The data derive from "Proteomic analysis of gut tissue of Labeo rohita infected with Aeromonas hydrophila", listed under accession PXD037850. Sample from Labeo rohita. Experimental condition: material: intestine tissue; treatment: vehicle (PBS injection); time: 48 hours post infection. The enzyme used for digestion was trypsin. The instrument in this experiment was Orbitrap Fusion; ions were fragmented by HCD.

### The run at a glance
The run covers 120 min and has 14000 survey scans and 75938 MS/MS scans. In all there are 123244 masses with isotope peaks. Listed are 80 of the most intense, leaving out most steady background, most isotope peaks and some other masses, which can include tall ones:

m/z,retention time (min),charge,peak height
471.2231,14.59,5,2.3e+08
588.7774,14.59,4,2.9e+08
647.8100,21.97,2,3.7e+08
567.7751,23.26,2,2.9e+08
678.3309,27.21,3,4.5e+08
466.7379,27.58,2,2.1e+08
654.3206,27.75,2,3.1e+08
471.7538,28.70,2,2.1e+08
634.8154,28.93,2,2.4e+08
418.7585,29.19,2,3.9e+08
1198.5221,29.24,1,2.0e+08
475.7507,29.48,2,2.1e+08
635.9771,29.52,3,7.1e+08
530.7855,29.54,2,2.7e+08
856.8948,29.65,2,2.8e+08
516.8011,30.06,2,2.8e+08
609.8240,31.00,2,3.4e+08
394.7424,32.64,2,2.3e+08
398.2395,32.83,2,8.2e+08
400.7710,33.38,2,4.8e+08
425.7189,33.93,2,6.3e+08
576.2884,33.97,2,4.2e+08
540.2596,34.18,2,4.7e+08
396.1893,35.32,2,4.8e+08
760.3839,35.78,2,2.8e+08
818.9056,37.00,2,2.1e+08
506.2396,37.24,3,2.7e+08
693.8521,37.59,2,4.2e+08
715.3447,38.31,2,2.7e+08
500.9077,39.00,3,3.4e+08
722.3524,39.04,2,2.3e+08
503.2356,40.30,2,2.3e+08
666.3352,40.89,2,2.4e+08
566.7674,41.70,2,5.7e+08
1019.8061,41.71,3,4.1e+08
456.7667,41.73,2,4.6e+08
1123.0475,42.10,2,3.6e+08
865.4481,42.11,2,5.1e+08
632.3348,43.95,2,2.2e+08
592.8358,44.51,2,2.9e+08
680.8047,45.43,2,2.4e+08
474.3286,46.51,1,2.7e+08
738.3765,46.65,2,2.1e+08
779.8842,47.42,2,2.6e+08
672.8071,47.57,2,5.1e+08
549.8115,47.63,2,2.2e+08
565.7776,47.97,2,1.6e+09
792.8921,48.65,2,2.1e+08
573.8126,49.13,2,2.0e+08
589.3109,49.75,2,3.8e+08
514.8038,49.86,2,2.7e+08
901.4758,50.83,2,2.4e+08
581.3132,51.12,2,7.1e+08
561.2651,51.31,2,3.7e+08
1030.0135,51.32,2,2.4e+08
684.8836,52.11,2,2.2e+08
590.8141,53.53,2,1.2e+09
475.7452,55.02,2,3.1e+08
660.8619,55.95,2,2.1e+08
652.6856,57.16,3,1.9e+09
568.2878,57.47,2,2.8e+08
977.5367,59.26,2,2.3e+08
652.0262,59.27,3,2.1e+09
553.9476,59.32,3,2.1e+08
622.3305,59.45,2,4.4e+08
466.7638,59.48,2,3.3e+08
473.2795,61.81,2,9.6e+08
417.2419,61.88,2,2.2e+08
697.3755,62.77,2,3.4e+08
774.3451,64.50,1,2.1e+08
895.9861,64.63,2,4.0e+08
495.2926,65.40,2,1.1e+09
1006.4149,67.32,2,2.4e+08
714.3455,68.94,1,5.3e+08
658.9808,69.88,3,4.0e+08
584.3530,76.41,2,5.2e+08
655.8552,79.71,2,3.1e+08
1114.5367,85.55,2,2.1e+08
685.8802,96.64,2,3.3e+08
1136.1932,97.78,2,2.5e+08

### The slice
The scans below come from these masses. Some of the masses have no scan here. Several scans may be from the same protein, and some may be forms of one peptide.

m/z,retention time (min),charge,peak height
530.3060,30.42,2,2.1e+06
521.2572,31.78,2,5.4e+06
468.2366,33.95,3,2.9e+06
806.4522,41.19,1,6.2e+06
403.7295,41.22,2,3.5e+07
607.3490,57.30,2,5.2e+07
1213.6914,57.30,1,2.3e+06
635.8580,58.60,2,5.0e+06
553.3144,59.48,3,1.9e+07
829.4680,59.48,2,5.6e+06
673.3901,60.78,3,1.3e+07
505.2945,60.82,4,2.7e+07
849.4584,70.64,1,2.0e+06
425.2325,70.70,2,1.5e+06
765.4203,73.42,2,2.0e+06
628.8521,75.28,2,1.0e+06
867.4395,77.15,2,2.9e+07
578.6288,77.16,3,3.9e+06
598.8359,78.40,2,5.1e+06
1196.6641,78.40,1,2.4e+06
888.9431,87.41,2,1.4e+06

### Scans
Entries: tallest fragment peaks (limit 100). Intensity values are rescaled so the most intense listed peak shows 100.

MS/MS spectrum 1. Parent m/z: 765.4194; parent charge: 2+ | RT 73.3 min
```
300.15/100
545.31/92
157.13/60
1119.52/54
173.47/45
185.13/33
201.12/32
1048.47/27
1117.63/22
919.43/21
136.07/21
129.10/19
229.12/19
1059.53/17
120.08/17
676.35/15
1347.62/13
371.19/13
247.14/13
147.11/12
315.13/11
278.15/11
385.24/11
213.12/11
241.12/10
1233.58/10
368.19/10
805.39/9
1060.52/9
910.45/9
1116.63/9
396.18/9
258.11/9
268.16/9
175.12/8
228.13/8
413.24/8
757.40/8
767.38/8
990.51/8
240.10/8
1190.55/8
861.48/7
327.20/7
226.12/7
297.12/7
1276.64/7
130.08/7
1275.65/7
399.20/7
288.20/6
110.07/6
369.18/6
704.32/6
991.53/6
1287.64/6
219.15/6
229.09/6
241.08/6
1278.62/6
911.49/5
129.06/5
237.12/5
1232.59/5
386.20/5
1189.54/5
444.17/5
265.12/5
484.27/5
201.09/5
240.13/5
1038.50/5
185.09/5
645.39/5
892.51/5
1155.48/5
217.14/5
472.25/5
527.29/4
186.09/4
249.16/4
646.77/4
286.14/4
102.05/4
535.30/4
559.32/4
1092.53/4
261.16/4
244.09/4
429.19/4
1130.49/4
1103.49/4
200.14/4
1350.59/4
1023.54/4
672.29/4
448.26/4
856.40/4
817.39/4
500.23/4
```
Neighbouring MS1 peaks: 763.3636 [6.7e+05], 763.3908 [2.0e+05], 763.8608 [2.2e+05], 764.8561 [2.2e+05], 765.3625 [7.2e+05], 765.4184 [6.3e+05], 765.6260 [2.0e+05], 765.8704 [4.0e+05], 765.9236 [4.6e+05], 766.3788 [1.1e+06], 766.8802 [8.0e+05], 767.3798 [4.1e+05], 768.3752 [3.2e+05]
Candidate sequences:
  QEGVPQFVVVVSGGK: 0.40
Source protein: Collagen alpha-3(VI) chain-like protein (ROHU_018803, A0A498NB91), if the peptide is right
Matched peaks: {"immonium E": 102.05, "immonium F": 120.08, "y1-H2O": 129.10, "y1-NH3": 130.08, "y1": 147.11, "b2-H2O": 240.10, "b2-NH3": 241.08, "b2": 258.11, "y3": 261.16, "b3-H2O": 297.12, "b3": 315.13, "b4-H2O": 396.18, "y7": 645.39, "y11": 1116.63}

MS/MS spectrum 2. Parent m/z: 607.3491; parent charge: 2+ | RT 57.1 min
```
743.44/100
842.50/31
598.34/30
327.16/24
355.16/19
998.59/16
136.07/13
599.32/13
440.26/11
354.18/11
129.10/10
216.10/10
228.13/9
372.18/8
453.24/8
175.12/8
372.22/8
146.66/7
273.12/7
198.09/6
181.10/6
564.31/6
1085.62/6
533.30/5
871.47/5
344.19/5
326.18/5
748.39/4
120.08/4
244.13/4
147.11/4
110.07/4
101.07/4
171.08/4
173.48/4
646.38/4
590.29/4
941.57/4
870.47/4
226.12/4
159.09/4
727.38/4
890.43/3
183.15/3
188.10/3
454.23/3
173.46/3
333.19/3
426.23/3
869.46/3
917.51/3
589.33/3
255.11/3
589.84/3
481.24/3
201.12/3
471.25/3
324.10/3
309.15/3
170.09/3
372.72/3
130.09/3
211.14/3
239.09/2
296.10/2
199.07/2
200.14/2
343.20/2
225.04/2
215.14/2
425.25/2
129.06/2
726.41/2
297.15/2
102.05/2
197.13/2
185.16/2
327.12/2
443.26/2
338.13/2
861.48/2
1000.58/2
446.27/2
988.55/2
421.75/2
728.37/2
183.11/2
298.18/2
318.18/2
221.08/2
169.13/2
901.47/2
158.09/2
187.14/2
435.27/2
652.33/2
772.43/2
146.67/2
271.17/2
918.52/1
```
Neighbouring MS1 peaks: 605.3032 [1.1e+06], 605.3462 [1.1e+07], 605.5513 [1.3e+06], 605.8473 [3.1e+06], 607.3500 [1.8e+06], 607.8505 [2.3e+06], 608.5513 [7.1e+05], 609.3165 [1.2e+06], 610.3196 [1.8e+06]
Candidate sequences:
  QSGVVPLSIGTR: 0.99
Source protein: Collagen alpha-3(VI) chain-like protein (ROHU_018803, A0A498NB91)
Matched peaks: {"a1": 101.07, "y1-NH3": 158.09, "int(VP-CO)": 169.13, "y1": 175.12, "int(LS-H2O)": 183.11, "int(PL-CO)": 183.15, "a2": 188.10, "int(VP)": 197.13, "b2-H2O": 198.09, "b2-NH3": 199.07, "int(LS)": 201.12, "int(PL)": 211.14, "b2": 216.10, "int(SGV-H2O)": 226.12, "int(SGV)": 244.13, "b3-H2O": 255.11, "b3": 273.12, "int(PLS)": 298.18, "y3": 333.19, "int(SGVV)": 343.20, "a4": 344.19, "b4-H2O": 354.18, "b4-NH3": 355.16, "b4": 372.18, "y7++": 372.22, "y8++": 421.75, "a5": 443.26, "y4": 446.27, "b5-H2O": 453.24, "b5-NH3": 454.23, "b5": 471.25, "y5": 533.30, "prec-H2O++": 598.34, "y6": 646.38, "y7-NH3": 726.41, "y7": 743.44, "y8": 842.50, "y9": 941.57, "y10": 998.59, "y11": 1085.62}

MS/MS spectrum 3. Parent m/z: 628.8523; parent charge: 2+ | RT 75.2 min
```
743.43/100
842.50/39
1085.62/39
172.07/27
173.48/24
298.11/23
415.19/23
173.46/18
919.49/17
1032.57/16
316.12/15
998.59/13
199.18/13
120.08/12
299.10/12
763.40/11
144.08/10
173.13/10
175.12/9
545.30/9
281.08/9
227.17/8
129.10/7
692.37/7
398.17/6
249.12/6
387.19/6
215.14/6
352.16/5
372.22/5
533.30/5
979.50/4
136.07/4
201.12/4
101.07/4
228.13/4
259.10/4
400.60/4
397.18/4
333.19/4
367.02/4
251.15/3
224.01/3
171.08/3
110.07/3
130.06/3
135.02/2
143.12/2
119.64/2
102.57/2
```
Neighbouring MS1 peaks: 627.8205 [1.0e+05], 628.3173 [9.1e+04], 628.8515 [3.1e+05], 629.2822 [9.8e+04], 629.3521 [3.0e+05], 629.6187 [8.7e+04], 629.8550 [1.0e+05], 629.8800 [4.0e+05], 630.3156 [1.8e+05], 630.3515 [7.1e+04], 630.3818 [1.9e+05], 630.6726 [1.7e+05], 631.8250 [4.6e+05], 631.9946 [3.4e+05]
Relative to scan 2, the neutral mass is about 43.01 Da heavier. The peaks in common include that scan's y1, y3, y5, y7, y7++, y8, y10 and y11. Shifted by that mass: that scan's b2 to 259.10, b3 to 316.12, b4 to 415.19.
Candidate sequences:
  [+43.0058]-QSGVVPLSIGTR: 0.85
Source protein: Collagen alpha-3(VI) chain-like protein (ROHU_018803, A0A498NB91)
Matched peaks: {"immonium Q": 101.07, "a1": 144.08, "b1": 172.07, "int(LS-CO)": 173.13, "y1": 175.12, "int(LS)": 201.12, "b2": 259.10, "b3-H2O": 298.11, "b3-NH3": 299.10, "b3": 316.12, "y3": 333.19, "y7++": 372.22, "a4": 387.19, "b4-H2O": 397.18, "b4-NH3": 398.17, "b4": 415.19, "y5": 533.30, "y7": 743.43, "y8": 842.50, "y10": 998.59, "y11": 1085.62}

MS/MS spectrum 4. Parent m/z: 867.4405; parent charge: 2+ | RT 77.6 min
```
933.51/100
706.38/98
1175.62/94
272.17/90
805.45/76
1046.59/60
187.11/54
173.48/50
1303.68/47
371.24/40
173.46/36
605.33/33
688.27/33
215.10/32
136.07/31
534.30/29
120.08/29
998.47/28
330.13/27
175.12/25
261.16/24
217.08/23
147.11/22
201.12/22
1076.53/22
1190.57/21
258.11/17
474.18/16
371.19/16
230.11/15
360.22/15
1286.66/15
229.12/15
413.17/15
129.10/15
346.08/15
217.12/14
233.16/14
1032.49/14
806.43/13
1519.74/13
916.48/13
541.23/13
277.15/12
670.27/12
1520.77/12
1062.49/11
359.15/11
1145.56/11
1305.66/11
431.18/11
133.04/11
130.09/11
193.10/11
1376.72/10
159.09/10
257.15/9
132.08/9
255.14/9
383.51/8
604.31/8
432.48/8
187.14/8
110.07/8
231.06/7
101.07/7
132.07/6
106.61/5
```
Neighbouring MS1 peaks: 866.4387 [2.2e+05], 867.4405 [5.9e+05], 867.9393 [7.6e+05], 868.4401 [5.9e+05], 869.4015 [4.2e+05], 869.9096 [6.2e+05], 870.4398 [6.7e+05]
Candidate sequences:
  DVDTQELQVTAYVPR: 0.99
Source protein: Collagen alpha-3(VI) chain-like protein (ROHU_018803, A0A498NB91)
Matched peaks: {"immonium Q": 101.07, "immonium Y": 136.07, "y1": 175.12, "a2": 187.11, "int(VT)": 201.12, "b2": 215.10, "int(DT)": 217.08, "int(TQ)": 230.11, "y2-NH3": 255.14, "int(QE)": 258.11, "y2": 272.17, "b3": 330.13, "int(TQE)": 359.15, "int(QEL)": 371.19, "y3": 371.24, "b4-H2O": 413.17, "b4": 431.18, "int(DTQE)": 474.18, "y4": 534.30, "y5": 605.33, "b6-H2O": 670.27, "b6": 688.27, "y6": 706.38, "y7": 805.45, "y8-NH3": 916.48, "y8": 933.51, "y9": 1046.59, "y11-NH3": 1286.66}

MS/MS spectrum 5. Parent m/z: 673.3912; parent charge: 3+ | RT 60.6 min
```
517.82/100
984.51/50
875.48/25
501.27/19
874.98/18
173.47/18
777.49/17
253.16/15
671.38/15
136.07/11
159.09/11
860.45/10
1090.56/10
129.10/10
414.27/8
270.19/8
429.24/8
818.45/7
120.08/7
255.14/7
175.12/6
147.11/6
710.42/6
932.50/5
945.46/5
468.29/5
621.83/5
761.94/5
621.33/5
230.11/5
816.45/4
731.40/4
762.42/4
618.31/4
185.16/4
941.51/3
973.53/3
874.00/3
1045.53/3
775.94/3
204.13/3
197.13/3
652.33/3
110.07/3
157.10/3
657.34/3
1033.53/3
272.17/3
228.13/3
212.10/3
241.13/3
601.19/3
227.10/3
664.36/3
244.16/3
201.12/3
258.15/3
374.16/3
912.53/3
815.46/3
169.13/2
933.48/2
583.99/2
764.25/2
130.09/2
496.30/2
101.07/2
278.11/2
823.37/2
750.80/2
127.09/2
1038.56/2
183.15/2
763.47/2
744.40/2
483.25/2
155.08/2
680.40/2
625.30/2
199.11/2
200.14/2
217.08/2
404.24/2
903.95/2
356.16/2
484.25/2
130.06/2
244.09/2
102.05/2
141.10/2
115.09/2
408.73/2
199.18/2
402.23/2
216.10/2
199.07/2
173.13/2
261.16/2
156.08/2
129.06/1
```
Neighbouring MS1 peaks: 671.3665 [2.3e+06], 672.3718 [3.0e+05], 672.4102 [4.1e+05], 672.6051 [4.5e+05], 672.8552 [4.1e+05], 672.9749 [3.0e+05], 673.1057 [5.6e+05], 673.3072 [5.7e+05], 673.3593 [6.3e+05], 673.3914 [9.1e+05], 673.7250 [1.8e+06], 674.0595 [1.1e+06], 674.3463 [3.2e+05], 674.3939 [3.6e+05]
Candidate sequences:
  LRPEYPIDTRPVIPVPR: 0.99
Source protein: Collagen alpha-3(VI) chain-like protein (ROHU_018803, A0A498NB91)
Matched peaks: {"immonium E": 102.05, "b2-NH3++": 127.09, "immonium Y": 136.07, "int(PV-CO)": 169.13, "y1": 175.12, "int(PV)": 197.13, "int(DT-H2O)": 199.07, "int(PE-CO)": 199.11, "int(DT)": 217.08, "int(PE)": 227.10, "b2-NH3": 253.16, "y2-NH3": 255.14, "int(TR)": 258.15, "b2": 270.19, "y2": 272.17, "y4": 468.29, "b8-NH3++": 484.25, "y9++": 517.82, "b10++": 621.33, "b10++ 13C": 621.83, "y12++": 680.40, "y13++": 761.94, "b13++": 775.94, "y7": 777.49, "b14-H2O++": 815.46, "b15++": 874.00, "y15++": 874.98, "y15++ 13C": 875.48, "b8": 984.51}

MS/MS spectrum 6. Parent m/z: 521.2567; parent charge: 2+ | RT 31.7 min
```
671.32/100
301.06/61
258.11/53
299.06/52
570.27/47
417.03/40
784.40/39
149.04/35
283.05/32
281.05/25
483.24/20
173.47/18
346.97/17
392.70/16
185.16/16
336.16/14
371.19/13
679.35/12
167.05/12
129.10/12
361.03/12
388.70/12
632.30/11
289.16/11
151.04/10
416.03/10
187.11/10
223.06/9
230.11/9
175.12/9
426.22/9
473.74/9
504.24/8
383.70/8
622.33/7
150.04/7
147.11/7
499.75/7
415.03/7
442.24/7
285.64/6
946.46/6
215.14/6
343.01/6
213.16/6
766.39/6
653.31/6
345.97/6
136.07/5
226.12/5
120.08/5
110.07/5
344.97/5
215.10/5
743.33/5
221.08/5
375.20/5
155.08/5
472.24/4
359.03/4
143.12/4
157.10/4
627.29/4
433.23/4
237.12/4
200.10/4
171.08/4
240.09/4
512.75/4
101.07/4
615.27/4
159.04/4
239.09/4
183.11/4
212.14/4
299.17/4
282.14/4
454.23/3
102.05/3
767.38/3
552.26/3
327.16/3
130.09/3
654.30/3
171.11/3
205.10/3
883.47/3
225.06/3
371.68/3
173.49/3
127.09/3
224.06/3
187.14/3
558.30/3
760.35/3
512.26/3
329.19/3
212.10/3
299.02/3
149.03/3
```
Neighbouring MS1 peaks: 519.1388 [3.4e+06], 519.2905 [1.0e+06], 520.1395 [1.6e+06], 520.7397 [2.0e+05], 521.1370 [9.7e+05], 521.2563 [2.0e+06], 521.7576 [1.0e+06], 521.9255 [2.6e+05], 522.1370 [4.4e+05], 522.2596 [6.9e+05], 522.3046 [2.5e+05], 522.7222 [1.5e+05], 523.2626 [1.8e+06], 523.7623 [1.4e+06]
Candidate sequences:
  [+43.0058]-DVLTSGHGGR: 0.70
Source protein: Collagen alpha-3(VI) chain-like protein (ROHU_018803, A0A498NB91), if the peptide is right
Matched peaks: {"immonium H": 110.07, "b1": 159.04, "y1": 175.12, "a2": 230.11, "b2-H2O": 240.09, "b2": 258.11, "y6++": 285.64, "y3": 289.16, "y7-H2O++": 327.16, "y7++": 336.16, "b3": 371.19, "y8-H2O++": 383.70, "y8++": 392.70, "y4": 426.22, "y9-H2O++": 433.23, "y9++": 442.24, "b4-H2O": 454.23, "b4": 472.24, "y5": 483.24, "y6-H2O": 552.26, "y6": 570.27, "y7-H2O": 653.31, "y7-NH3": 654.30, "y7": 671.32, "y8-H2O": 766.39, "y8-NH3": 767.38, "y8": 784.40, "y9": 883.47}

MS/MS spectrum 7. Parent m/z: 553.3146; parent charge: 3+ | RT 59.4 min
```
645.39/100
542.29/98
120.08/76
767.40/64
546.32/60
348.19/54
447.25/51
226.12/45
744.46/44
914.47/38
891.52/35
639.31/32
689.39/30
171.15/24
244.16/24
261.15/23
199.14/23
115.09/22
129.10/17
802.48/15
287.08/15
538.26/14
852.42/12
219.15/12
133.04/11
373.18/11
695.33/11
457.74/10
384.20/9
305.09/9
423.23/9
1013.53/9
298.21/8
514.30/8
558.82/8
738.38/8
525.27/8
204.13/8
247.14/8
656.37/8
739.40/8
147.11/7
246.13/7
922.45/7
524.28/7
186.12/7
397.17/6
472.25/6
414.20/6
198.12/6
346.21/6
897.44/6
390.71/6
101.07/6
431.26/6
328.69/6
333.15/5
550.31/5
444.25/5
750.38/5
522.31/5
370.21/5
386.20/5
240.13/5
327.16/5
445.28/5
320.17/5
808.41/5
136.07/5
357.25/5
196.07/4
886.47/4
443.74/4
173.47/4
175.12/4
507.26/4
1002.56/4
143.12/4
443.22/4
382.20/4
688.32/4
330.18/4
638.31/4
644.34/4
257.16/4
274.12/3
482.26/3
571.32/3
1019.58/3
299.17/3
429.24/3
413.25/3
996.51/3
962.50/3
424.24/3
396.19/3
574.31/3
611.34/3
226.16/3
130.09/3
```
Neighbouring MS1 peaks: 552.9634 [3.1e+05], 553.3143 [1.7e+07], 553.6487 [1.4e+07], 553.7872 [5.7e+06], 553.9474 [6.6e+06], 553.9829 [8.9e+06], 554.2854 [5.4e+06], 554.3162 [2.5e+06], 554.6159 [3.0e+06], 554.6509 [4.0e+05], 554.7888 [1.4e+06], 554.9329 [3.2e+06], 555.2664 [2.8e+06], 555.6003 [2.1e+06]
Candidate sequences:
  KQEGVPQFVVVVSGGK: 0.99
Source protein: Collagen alpha-3(VI) chain-like protein (ROHU_018803, A0A498NB91)
Matched peaks: {"immonium Q": 101.07, "b2-H2O++": 120.08, "y1-H2O": 129.10, "y1-NH3": 130.09, "y1": 147.11, "int(VV-CO)": 171.15, "y2-H2O": 186.12, "int(PQ-CO)": 198.12, "int(VV)": 199.14, "y2": 204.13, "int(FV-CO)": 219.15, "int(PQ)": 226.12, "b2-NH3": 240.13, "int(FV)": 247.14, "b2": 257.16, "y3": 261.15, "int(VVV)": 298.21, "b6++": 320.17, "y4-H2O": 330.18, "int(FVV)": 346.21, "y4": 348.19, "int(PQF)": 373.18, "b7++": 384.20, "b3": 386.20, "int(QEGV)": 414.20, "y5-H2O": 429.24, "b4": 443.22, "int(FVVV)": 445.28, "y5": 447.25, "b8++": 457.74, "int(VPQF)": 472.25, "a5": 514.30, "b5-H2O": 524.28, "b5": 542.29, "y6": 546.32, "y11-NH3++": 550.31, "y11++": 558.82, "int(PQFVV)": 571.32, "y7": 645.39, "y8": 744.46, "b7-NH3": 750.38, "b7": 767.40, "a8": 886.47, "y9": 891.52, "b8-NH3": 897.44, "b8": 914.47, "b9-NH3": 996.51, "y10-NH3": 1002.56, "b9": 1013.53, "y10": 1019.58}
Apparently also in the isolation window: VC[+57.0215]HLQGINVTDFTR [z=3] - y1 175.12, b3 397.17, y3 423.23, y4 538.26, b5 638.31, b6 695.33, y6 738.38, b7 808.41, y7 852.42, b8 922.45

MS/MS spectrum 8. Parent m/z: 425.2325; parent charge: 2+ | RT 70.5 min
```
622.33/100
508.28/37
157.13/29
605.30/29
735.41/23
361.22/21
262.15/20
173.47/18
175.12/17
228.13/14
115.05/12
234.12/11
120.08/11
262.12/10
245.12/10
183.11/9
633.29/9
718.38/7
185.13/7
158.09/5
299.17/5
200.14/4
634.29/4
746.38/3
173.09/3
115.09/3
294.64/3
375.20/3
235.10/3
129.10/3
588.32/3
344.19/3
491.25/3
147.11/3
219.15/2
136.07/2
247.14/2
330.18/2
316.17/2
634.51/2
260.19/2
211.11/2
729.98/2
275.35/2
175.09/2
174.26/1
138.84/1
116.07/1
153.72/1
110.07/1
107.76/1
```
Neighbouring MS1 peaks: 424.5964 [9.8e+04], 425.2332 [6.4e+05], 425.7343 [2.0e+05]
Candidate sequences:
  [+43.0058]-AINFVSR: 0.85
Source protein: Collagen alpha-3(VI) chain-like protein (ROHU_018803, A0A498NB91)
Matched peaks: {"b1": 115.05, "immonium F": 120.08, "y1-NH3": 158.09, "y1": 175.12, "a2": 200.14, "int(FV-CO)": 219.15, "b2": 228.13, "int(NF-CO)": 234.12, "y2-NH3": 245.12, "int(FV)": 247.14, "int(NF)": 262.12, "y2": 262.15, "y3-NH3": 344.19, "y3": 361.22, "int(INF)": 375.20, "y4-NH3": 491.25, "y4": 508.28, "y5-NH3": 605.30, "y5": 622.33, "y6-NH3": 718.38, "y6": 735.41}

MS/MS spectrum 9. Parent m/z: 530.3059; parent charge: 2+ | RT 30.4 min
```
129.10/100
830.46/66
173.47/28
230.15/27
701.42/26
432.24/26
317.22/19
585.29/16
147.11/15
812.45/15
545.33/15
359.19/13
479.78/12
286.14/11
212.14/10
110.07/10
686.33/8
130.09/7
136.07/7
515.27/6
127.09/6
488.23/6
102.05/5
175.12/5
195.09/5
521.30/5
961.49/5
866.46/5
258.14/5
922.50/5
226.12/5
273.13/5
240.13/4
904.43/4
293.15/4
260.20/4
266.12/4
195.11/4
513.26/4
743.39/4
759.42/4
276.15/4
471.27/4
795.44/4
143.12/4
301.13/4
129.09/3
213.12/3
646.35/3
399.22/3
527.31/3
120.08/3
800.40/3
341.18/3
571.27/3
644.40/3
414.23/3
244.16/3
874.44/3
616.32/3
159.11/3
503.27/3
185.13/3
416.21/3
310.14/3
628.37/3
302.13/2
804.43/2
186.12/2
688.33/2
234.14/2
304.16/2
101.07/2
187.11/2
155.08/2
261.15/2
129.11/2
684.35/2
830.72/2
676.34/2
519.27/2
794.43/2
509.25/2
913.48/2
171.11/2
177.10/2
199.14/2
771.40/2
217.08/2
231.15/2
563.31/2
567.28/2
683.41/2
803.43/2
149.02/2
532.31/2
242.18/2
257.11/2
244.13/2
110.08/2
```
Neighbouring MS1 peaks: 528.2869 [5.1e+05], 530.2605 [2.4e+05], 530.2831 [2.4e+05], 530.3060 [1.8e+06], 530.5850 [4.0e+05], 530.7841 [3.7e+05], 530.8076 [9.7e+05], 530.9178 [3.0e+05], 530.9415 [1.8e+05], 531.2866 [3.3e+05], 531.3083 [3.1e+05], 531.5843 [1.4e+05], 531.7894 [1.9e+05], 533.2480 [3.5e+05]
Candidate sequences:
  TKEGVLN[+0.9840]GIK: 0.99
Source protein: Collagen alpha-3(VI) chain-like protein (ROHU_018803, A0A498NB91)
Matched peaks: {"immonium E": 102.05, "y1-H2O": 129.10, "y1-NH3": 130.09, "int(GI-CO)": 143.12, "y1": 147.11, "int(GI)": 171.11, "b2-H2O": 212.14, "b2-NH3": 213.12, "b2": 230.15, "y2-H2O": 242.18, "b5++": 258.14, "y2": 260.20, "int(EGV)": 286.14, "y3": 317.22, "b3-H2O": 341.18, "b3": 359.19, "int(EGVL)": 399.22, "y4-H2O": 414.23, "b4": 416.21, "y4": 432.24, "y9-NH3++": 471.27, "y9++": 479.78, "prec-H2O++": 521.30, "y5": 545.33, "b6": 628.37, "y6": 644.40, "y7": 701.42, "b7": 743.39, "y8-H2O": 812.45, "y8": 830.46}

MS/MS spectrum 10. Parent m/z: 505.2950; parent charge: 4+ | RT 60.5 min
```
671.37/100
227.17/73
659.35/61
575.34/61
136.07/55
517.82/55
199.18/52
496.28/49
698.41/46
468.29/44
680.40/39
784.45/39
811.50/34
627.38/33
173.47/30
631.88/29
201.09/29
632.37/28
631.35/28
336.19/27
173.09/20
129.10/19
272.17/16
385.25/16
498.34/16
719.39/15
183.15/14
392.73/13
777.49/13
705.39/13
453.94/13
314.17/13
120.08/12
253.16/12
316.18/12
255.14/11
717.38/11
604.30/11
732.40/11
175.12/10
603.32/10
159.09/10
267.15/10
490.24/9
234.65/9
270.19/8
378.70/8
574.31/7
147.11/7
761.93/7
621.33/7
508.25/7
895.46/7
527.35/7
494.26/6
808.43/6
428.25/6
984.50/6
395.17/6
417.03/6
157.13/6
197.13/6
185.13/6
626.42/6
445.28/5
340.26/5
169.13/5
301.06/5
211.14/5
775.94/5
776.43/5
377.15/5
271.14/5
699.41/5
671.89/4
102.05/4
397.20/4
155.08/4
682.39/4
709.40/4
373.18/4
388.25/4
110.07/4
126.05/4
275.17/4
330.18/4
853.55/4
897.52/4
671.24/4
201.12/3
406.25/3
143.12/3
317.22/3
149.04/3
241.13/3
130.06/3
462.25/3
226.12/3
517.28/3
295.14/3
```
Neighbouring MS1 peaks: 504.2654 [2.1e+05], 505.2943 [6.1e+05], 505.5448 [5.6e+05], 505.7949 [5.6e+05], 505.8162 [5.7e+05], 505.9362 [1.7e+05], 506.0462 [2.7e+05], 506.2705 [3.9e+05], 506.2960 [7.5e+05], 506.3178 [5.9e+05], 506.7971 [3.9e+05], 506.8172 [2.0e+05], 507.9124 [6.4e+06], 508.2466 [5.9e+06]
Same neutral mass as scan 5, in a different charge state and at about the same time. Shared peaks include scan 5's b13++, y1, y2, y4, y7, y9++, y12++ and y13++.
Candidate sequences:
  LRPEYPIDTRPVIPVPR: 0.99
Source protein: Collagen alpha-3(VI) chain-like protein (ROHU_018803, A0A498NB91)
Matched peaks: {"immonium E": 102.05, "immonium Y": 136.07, "y1": 175.12, "y4++": 234.65, "b2-NH3": 253.16, "y2-NH3": 255.14, "b2": 270.19, "y2": 272.17, "b5++": 330.18, "int(DTR)": 373.18, "b6++": 378.70, "y12+++": 453.94, "y4": 468.29, "b4": 496.28, "y9++": 517.82, "y10++": 575.34, "b10++": 621.33, "a5": 631.35, "y11++": 631.88, "b5": 659.35, "y12-NH3++": 671.89, "y12++": 680.40, "b12++": 719.39, "y13++": 761.93, "b13++": 775.94, "y7": 777.49, "b8": 984.50}

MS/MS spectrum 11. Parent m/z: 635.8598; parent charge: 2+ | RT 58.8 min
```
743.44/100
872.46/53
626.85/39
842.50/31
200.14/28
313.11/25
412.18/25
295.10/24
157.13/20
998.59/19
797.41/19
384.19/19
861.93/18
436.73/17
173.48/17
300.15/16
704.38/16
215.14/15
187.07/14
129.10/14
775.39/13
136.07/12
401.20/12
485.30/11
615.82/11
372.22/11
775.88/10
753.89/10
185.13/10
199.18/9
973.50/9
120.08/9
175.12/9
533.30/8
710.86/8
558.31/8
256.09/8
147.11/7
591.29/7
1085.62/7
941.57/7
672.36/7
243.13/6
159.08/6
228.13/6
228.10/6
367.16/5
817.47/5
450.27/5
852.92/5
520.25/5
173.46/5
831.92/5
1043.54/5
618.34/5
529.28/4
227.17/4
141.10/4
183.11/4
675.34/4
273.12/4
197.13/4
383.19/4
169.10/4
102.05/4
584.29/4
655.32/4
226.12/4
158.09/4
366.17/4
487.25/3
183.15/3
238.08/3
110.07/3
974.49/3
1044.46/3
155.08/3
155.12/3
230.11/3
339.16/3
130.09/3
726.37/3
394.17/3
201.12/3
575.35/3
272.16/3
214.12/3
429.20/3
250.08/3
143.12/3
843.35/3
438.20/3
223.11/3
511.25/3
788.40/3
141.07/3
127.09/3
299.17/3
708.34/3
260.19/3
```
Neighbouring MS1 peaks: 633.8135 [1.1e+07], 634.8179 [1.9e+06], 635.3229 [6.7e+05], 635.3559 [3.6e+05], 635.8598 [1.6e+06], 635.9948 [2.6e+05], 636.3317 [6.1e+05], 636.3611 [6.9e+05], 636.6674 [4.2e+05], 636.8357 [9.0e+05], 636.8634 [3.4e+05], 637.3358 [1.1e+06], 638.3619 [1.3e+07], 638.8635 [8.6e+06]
Relative to scan 2, the neutral mass is about 57.02 Da heavier. Shared peaks include scan 2's y1, y5, y7, y7++, y8, y9, y10 and y11. Shifted by that mass: scan 2's b2 to 273.12, b4 to 429.20.
Candidate sequences:
  [+57.0215]-QSGVVPLSIGTR: 0.75
Source protein: Collagen alpha-3(VI) chain-like protein (ROHU_018803, A0A498NB91), if the peptide is right
Matched peaks: {"a1": 158.09, "y1": 175.12, "b2-NH3": 256.09, "b2": 273.12, "b3-NH3": 313.11, "y7++": 372.22, "b4-NH3": 412.18, "b4": 429.20, "b5-NH3": 511.25, "y5": 533.30, "prec-H2O++": 626.85, "y7": 743.44, "y8": 842.50, "y9": 941.57, "y10": 998.59, "y11": 1085.62}

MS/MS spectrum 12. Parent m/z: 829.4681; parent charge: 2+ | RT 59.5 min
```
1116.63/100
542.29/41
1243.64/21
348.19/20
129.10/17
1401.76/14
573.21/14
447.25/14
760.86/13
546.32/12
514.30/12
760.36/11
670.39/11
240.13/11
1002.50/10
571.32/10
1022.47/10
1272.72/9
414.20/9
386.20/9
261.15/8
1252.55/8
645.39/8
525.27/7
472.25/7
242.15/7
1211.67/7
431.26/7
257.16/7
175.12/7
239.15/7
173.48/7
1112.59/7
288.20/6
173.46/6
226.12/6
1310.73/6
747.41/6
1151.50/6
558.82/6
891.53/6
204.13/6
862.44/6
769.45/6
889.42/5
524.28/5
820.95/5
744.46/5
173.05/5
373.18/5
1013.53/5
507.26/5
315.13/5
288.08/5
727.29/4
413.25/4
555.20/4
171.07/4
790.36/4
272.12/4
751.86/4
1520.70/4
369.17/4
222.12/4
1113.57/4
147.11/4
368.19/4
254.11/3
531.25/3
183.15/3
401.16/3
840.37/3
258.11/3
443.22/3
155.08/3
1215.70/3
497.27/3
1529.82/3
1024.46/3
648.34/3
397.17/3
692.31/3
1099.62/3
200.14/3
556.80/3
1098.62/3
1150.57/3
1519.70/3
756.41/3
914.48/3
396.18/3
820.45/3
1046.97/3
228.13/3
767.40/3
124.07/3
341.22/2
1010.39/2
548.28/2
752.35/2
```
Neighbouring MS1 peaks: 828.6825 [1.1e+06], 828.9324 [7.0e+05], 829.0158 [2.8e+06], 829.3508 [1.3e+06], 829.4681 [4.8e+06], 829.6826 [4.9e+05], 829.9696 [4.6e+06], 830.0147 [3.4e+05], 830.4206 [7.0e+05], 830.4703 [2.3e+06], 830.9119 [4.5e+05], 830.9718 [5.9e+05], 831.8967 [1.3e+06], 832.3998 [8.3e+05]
The same neutral mass as scan 7, at another charge and at about the same time. Shared peaks include scan 7's y3, y4, y5, y6, y7, y8, y9 and y11++.
Candidate sequences:
  KQEGVPQFVVVVSGGK: 0.99
Source protein: Collagen alpha-3(VI) chain-like protein (ROHU_018803, A0A498NB91)
Matched peaks: {"y1-H2O": 129.10, "y1": 147.11, "y2": 204.13, "int(PQ)": 226.12, "b2-H2O": 239.15, "b2-NH3": 240.13, "b2": 257.16, "int(QE)": 258.11, "y3": 261.15, "int(QEG)": 315.13, "y4": 348.19, "b3-H2O": 368.19, "b3-NH3": 369.17, "int(PQF)": 373.18, "b3": 386.20, "int(QEGV)": 414.20, "b4": 443.22, "y5": 447.25, "int(VPQF)": 472.25, "a5": 514.30, "b5-H2O": 524.28, "b5-NH3": 525.27, "b5": 542.29, "y6": 546.32, "b10++": 556.80, "y11++": 558.82, "int(PQFVV)": 571.32, "y7": 645.39, "int(PQFVVV)": 670.39, "y8": 744.46, "b15-H2O++": 747.41, "b15++": 756.41, "b7": 767.40, "prec-H2O++": 820.45, "prec-NH3++": 820.95, "y9": 891.53, "b9": 1013.53, "y11-H2O": 1098.62, "y11-NH3": 1099.62, "b10": 1112.59, "y11": 1116.63, "b11": 1211.67, "y12": 1215.70, "y13": 1272.72, "b12": 1310.73, "y14": 1401.76, "y15": 1529.82}

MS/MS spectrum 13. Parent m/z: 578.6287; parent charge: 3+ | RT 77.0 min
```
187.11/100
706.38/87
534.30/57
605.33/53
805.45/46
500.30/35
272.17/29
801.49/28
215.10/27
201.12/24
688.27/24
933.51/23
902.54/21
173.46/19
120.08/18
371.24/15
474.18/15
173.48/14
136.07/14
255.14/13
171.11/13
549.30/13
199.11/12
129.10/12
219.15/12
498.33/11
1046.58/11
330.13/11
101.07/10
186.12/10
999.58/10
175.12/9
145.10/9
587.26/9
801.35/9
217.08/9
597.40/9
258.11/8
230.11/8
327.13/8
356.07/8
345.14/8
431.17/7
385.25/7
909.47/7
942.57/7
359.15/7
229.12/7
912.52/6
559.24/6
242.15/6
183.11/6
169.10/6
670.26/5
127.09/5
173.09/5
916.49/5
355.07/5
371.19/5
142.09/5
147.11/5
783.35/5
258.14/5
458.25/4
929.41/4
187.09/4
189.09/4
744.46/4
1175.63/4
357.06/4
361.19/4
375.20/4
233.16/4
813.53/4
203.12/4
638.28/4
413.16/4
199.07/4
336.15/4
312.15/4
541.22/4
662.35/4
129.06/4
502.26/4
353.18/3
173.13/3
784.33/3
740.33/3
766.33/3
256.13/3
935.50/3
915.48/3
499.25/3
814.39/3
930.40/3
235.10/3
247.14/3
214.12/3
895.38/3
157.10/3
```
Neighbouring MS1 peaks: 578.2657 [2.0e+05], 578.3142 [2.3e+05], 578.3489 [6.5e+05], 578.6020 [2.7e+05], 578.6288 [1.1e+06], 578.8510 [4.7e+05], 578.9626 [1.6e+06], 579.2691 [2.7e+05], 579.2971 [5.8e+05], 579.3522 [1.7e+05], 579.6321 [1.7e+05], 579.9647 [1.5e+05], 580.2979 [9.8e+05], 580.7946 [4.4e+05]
The same neutral mass as scan 4, at another charge. Recurring here: scan 4's y2, y3, y4, y5, y6, y7, y8 and y9.
Candidate sequences:
  DVDTQELQVTAYVPR: 0.99
Source protein: Collagen alpha-3(VI) chain-like protein (ROHU_018803, A0A498NB91)
Matched peaks: {"immonium Q": 101.07, "immonium Y": 136.07, "int(TA-CO)": 145.10, "int(TA)": 173.09, "int(VT-CO)": 173.13, "y1": 175.12, "int(VT-H2O)": 183.11, "y3++": 186.12, "a2": 187.11, "int(DT-CO)": 189.09, "int(DT-H2O)": 199.07, "int(VT)": 201.12, "b2": 215.10, "int(DT)": 217.08, "int(TQ)": 230.11, "int(AY)": 235.10, "int(LQ)": 242.15, "y2-NH3": 255.14, "int(QE)": 258.11, "y2": 272.17, "int(DTQ-H2O)": 327.13, "b3": 330.13, "int(TAY)": 336.15, "int(DTQ)": 345.14, "int(QEL-H2O)": 353.18, "int(TQE)": 359.15, "int(QEL)": 371.19, "y3": 371.24, "b4-H2O": 413.16, "b4": 431.17, "y8-H2O++": 458.25, "int(DTQE)": 474.18, "int(QELQ)": 499.25, "y4": 534.30, "b5-H2O": 541.22, "b5": 559.24, "y5": 605.33, "b6-H2O": 670.26, "b6": 688.27, "y6": 706.38, "b7-H2O": 783.35, "b7-NH3": 784.33, "b7": 801.35, "y7": 805.45, "y8-NH3": 916.49, "b8": 929.41, "y8": 933.51, "y9": 1046.58, "y10": 1175.63}
Apparently also in the isolation window: GVPTGFVLPIR [z=2] - b2 157.10, y3 385.25, y4 498.33, y5 597.40, y7 801.49, y8 902.54, y9 999.58

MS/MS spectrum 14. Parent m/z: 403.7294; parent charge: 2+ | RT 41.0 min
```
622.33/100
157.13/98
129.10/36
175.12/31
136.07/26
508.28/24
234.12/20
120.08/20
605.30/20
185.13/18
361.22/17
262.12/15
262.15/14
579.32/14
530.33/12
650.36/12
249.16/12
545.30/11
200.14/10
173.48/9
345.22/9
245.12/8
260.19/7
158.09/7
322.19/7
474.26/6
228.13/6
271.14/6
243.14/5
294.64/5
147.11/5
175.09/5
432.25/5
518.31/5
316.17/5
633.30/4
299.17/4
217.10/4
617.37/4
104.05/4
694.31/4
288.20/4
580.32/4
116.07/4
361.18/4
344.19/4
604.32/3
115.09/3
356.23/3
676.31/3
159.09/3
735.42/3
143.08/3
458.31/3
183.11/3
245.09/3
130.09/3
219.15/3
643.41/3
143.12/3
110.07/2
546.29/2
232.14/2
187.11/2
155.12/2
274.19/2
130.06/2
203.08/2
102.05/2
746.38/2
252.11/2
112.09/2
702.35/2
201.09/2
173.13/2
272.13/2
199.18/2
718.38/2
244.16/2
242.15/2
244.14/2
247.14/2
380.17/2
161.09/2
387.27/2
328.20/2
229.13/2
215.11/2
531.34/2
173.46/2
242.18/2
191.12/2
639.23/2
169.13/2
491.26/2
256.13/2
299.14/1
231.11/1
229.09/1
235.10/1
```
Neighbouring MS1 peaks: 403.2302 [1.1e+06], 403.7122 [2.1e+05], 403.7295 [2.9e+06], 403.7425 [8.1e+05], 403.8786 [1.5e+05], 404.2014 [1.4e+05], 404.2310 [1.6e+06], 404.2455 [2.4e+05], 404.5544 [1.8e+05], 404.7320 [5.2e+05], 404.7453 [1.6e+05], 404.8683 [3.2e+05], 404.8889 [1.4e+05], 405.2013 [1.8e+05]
Against scan 8, the neutral mass is about 43.01 Da lighter. Recurring here: scan 8's y1, y2, y3, y4, y5 and y6. Moved by the same mass: that scan's b2 to 185.13.
Candidate sequences:
  AINFVSR: 0.99
Source protein: Collagen alpha-3(VI) chain-like protein (ROHU_018803, A0A498NB91)
Matched peaks: {"immonium R-NH3": 112.09, "immonium F": 120.08, "a2": 157.13, "y1-NH3": 158.09, "y1": 175.12, "b2": 185.13, "int(VS)": 187.11, "int(IN-CO)": 200.14, "int(FV-CO)": 219.15, "int(IN)": 228.13, "int(NF-CO)": 234.12, "y2-H2O": 244.14, "y2-NH3": 245.12, "int(FV)": 247.14, "int(NF)": 262.12, "y2": 262.15, "b3": 299.17, "y3-NH3": 344.19, "y3": 361.22, "y4-NH3": 491.26, "y4": 508.28, "y5-H2O": 604.32, "y5-NH3": 605.30, "y5": 622.33, "y6": 735.42}

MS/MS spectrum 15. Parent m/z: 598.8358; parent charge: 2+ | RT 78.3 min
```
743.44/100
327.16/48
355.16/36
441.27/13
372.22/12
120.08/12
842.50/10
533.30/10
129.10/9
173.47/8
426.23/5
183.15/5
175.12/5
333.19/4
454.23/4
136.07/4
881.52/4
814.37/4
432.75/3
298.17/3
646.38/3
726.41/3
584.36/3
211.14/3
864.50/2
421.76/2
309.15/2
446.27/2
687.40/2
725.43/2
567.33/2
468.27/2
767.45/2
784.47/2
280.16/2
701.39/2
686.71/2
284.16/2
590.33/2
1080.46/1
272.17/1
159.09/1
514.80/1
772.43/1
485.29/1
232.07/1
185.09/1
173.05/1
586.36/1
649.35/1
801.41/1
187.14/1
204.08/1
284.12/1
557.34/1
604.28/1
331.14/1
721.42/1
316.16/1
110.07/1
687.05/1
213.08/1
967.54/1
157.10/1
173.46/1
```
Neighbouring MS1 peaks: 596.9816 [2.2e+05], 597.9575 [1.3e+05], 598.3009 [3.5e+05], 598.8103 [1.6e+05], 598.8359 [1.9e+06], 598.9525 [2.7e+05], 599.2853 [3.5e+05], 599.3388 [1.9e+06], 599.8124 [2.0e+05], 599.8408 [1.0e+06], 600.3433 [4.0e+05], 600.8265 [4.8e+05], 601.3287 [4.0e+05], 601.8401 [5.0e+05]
Compared with scan 2, the neutral mass is about 17.03 Da lighter. The peaks in common include that scan's y3, y4, y5, y6, y7, y7++, y8 and y8++. Moved by the same mass: that scan's b4 to 355.16, b5 to 454.23.
Candidate sequences:
  [-17.0265]-QSGVVPLSIGTR: 0.99
Source protein: Collagen alpha-3(VI) chain-like protein (ROHU_018803, A0A498NB91)
Matched peaks: {"int(GV-CO)": 129.10, "int(GV)": 157.10, "y1": 175.12, "int(PL-CO)": 183.15, "int(PL)": 211.14, "int(PLS-H2O)": 280.16, "int(PLS)": 298.17, "y3-NH3": 316.16, "a4": 327.16, "y3": 333.19, "b4": 355.16, "y7++": 372.22, "y8++": 421.76, "a5": 426.23, "y4": 446.27, "b5": 454.23, "y5": 533.30, "y6": 646.38, "y7-H2O": 725.43, "y7-NH3": 726.41, "y7": 743.44, "y8": 842.50}

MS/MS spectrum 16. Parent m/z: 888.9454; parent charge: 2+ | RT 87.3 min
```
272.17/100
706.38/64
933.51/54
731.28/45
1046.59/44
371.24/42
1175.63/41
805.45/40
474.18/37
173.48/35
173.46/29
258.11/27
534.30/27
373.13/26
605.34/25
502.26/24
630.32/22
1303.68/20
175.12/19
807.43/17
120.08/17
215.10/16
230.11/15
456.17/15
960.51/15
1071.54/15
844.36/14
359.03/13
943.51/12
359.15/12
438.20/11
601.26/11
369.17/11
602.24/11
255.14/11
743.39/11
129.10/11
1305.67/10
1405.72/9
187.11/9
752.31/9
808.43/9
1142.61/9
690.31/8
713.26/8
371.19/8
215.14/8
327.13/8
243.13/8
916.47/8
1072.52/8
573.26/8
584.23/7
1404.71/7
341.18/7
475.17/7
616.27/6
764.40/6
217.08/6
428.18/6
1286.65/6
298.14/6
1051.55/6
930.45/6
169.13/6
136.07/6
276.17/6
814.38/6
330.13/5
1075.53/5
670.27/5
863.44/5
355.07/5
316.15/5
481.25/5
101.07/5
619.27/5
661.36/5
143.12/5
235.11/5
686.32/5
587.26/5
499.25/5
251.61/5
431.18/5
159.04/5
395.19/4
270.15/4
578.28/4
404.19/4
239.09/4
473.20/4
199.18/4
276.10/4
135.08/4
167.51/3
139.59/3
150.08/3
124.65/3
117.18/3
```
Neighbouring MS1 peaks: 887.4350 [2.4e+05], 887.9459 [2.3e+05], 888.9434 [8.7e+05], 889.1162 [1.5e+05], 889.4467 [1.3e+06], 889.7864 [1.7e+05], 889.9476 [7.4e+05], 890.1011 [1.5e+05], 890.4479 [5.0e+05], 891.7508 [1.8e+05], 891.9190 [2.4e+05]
Compared with scan 4, this peptide measures about 43.01 Da heavier. The peaks in common include that scan's y2, y3, y4, y5, y6, y7, y8 and y9. Shifted by that mass: that scan's b2 to 258.11, b3 to 373.13, b4 to 474.18, b6 to 731.28.
Candidate sequences:
  [+43.0058]-DVDTQELQVTAYVPR: 0.90
Source protein: Collagen alpha-3(VI) chain-like protein (ROHU_018803, A0A498NB91)
Matched peaks: {"immonium Q": 101.07, "immonium Y": 136.07, "b1": 159.04, "y1": 175.12, "int(VD-CO)": 187.11, "int(VD)": 215.10, "int(EL-CO)": 215.14, "int(DT)": 217.08, "a2": 230.11, "int(AY)": 235.11, "int(EL)": 243.13, "y2-NH3": 255.14, "b2": 258.11, "y2": 272.17, "int(TQE)": 359.15, "int(QEL)": 371.19, "y3": 371.24, "b3": 373.13, "b4-H2O": 456.17, "b4": 474.18, "int(QELQ)": 499.25, "y4": 534.30, "b5-H2O": 584.23, "y5": 605.34, "y6": 706.38, "b6-H2O": 713.26, "b6": 731.28, "y7": 805.45, "b7": 844.36, "y8": 933.51, "y9": 1046.59, "y10": 1175.63}

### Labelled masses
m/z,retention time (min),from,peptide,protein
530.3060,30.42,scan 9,TKEGVLN[+0.9840]GIK,Collagen alpha-3(VI) chain-like protein (A0A498NB91)
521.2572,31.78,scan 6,[+43.0058]-DVLTSGHGGR (uncertain),"Collagen alpha-3(VI) chain-like protein (A0A498NB91), if the peptide is right"
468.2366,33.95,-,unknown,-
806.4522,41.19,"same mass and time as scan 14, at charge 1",AINFVSR,Collagen alpha-3(VI) chain-like protein (A0A498NB91)
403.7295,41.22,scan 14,AINFVSR,Collagen alpha-3(VI) chain-like protein (A0A498NB91)
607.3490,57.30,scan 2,QSGVVPLSIGTR,Collagen alpha-3(VI) chain-like protein (A0A498NB91)
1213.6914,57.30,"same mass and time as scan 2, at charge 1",QSGVVPLSIGTR,Collagen alpha-3(VI) chain-like protein (A0A498NB91)
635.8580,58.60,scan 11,[+57.0215]-QSGVVPLSIGTR (uncertain),"Collagen alpha-3(VI) chain-like protein (A0A498NB91), if the peptide is right"
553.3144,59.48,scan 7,KQEGVPQFVVVVSGGK,Collagen alpha-3(VI) chain-like protein (A0A498NB91)
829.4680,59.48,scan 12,KQEGVPQFVVVVSGGK,Collagen alpha-3(VI) chain-like protein (A0A498NB91)
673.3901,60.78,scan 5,LRPEYPIDTRPVIPVPR,Collagen alpha-3(VI) chain-like protein (A0A498NB91)
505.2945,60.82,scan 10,LRPEYPIDTRPVIPVPR,Collagen alpha-3(VI) chain-like protein (A0A498NB91)
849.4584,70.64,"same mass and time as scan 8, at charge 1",[+43.0058]-AINFVSR,Collagen alpha-3(VI) chain-like protein (A0A498NB91)
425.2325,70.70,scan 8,[+43.0058]-AINFVSR,Collagen alpha-3(VI) chain-like protein (A0A498NB91)
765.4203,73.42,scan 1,QEGVPQFVVVVSGGK (only a guess),"Collagen alpha-3(VI) chain-like protein (A0A498NB91), if the peptide is right"
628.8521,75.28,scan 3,[+43.0058]-QSGVVPLSIGTR,Collagen alpha-3(VI) chain-like protein (A0A498NB91)
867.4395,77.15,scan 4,DVDTQELQVTAYVPR,Collagen alpha-3(VI) chain-like protein (A0A498NB91)
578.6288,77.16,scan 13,DVDTQELQVTAYVPR,Collagen alpha-3(VI) chain-like protein (A0A498NB91)
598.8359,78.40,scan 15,[-17.0265]-QSGVVPLSIGTR,Collagen alpha-3(VI) chain-like protein (A0A498NB91)
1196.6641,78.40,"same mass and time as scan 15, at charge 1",[-17.0265]-QSGVVPLSIGTR,Collagen alpha-3(VI) chain-like protein (A0A498NB91)
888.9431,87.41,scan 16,[+43.0058]-DVDTQELQVTAYVPR,Collagen alpha-3(VI) chain-like protein (A0A498NB91)

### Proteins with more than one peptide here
- Scans 2, 3, 4, 5, 7, 8, 9, 10, 12, 13, 14, 15 and 16: 6 peptides of Collagen alpha-3(VI) chain-like protein (ROHU_018803, A0A498NB91). These scans cover residues 2993-3002, 3017-3023, 3034-3049, 3063-3089 and 3122-3138 of its 4941 residues. Scans 1, 6 and 11 may belong here too.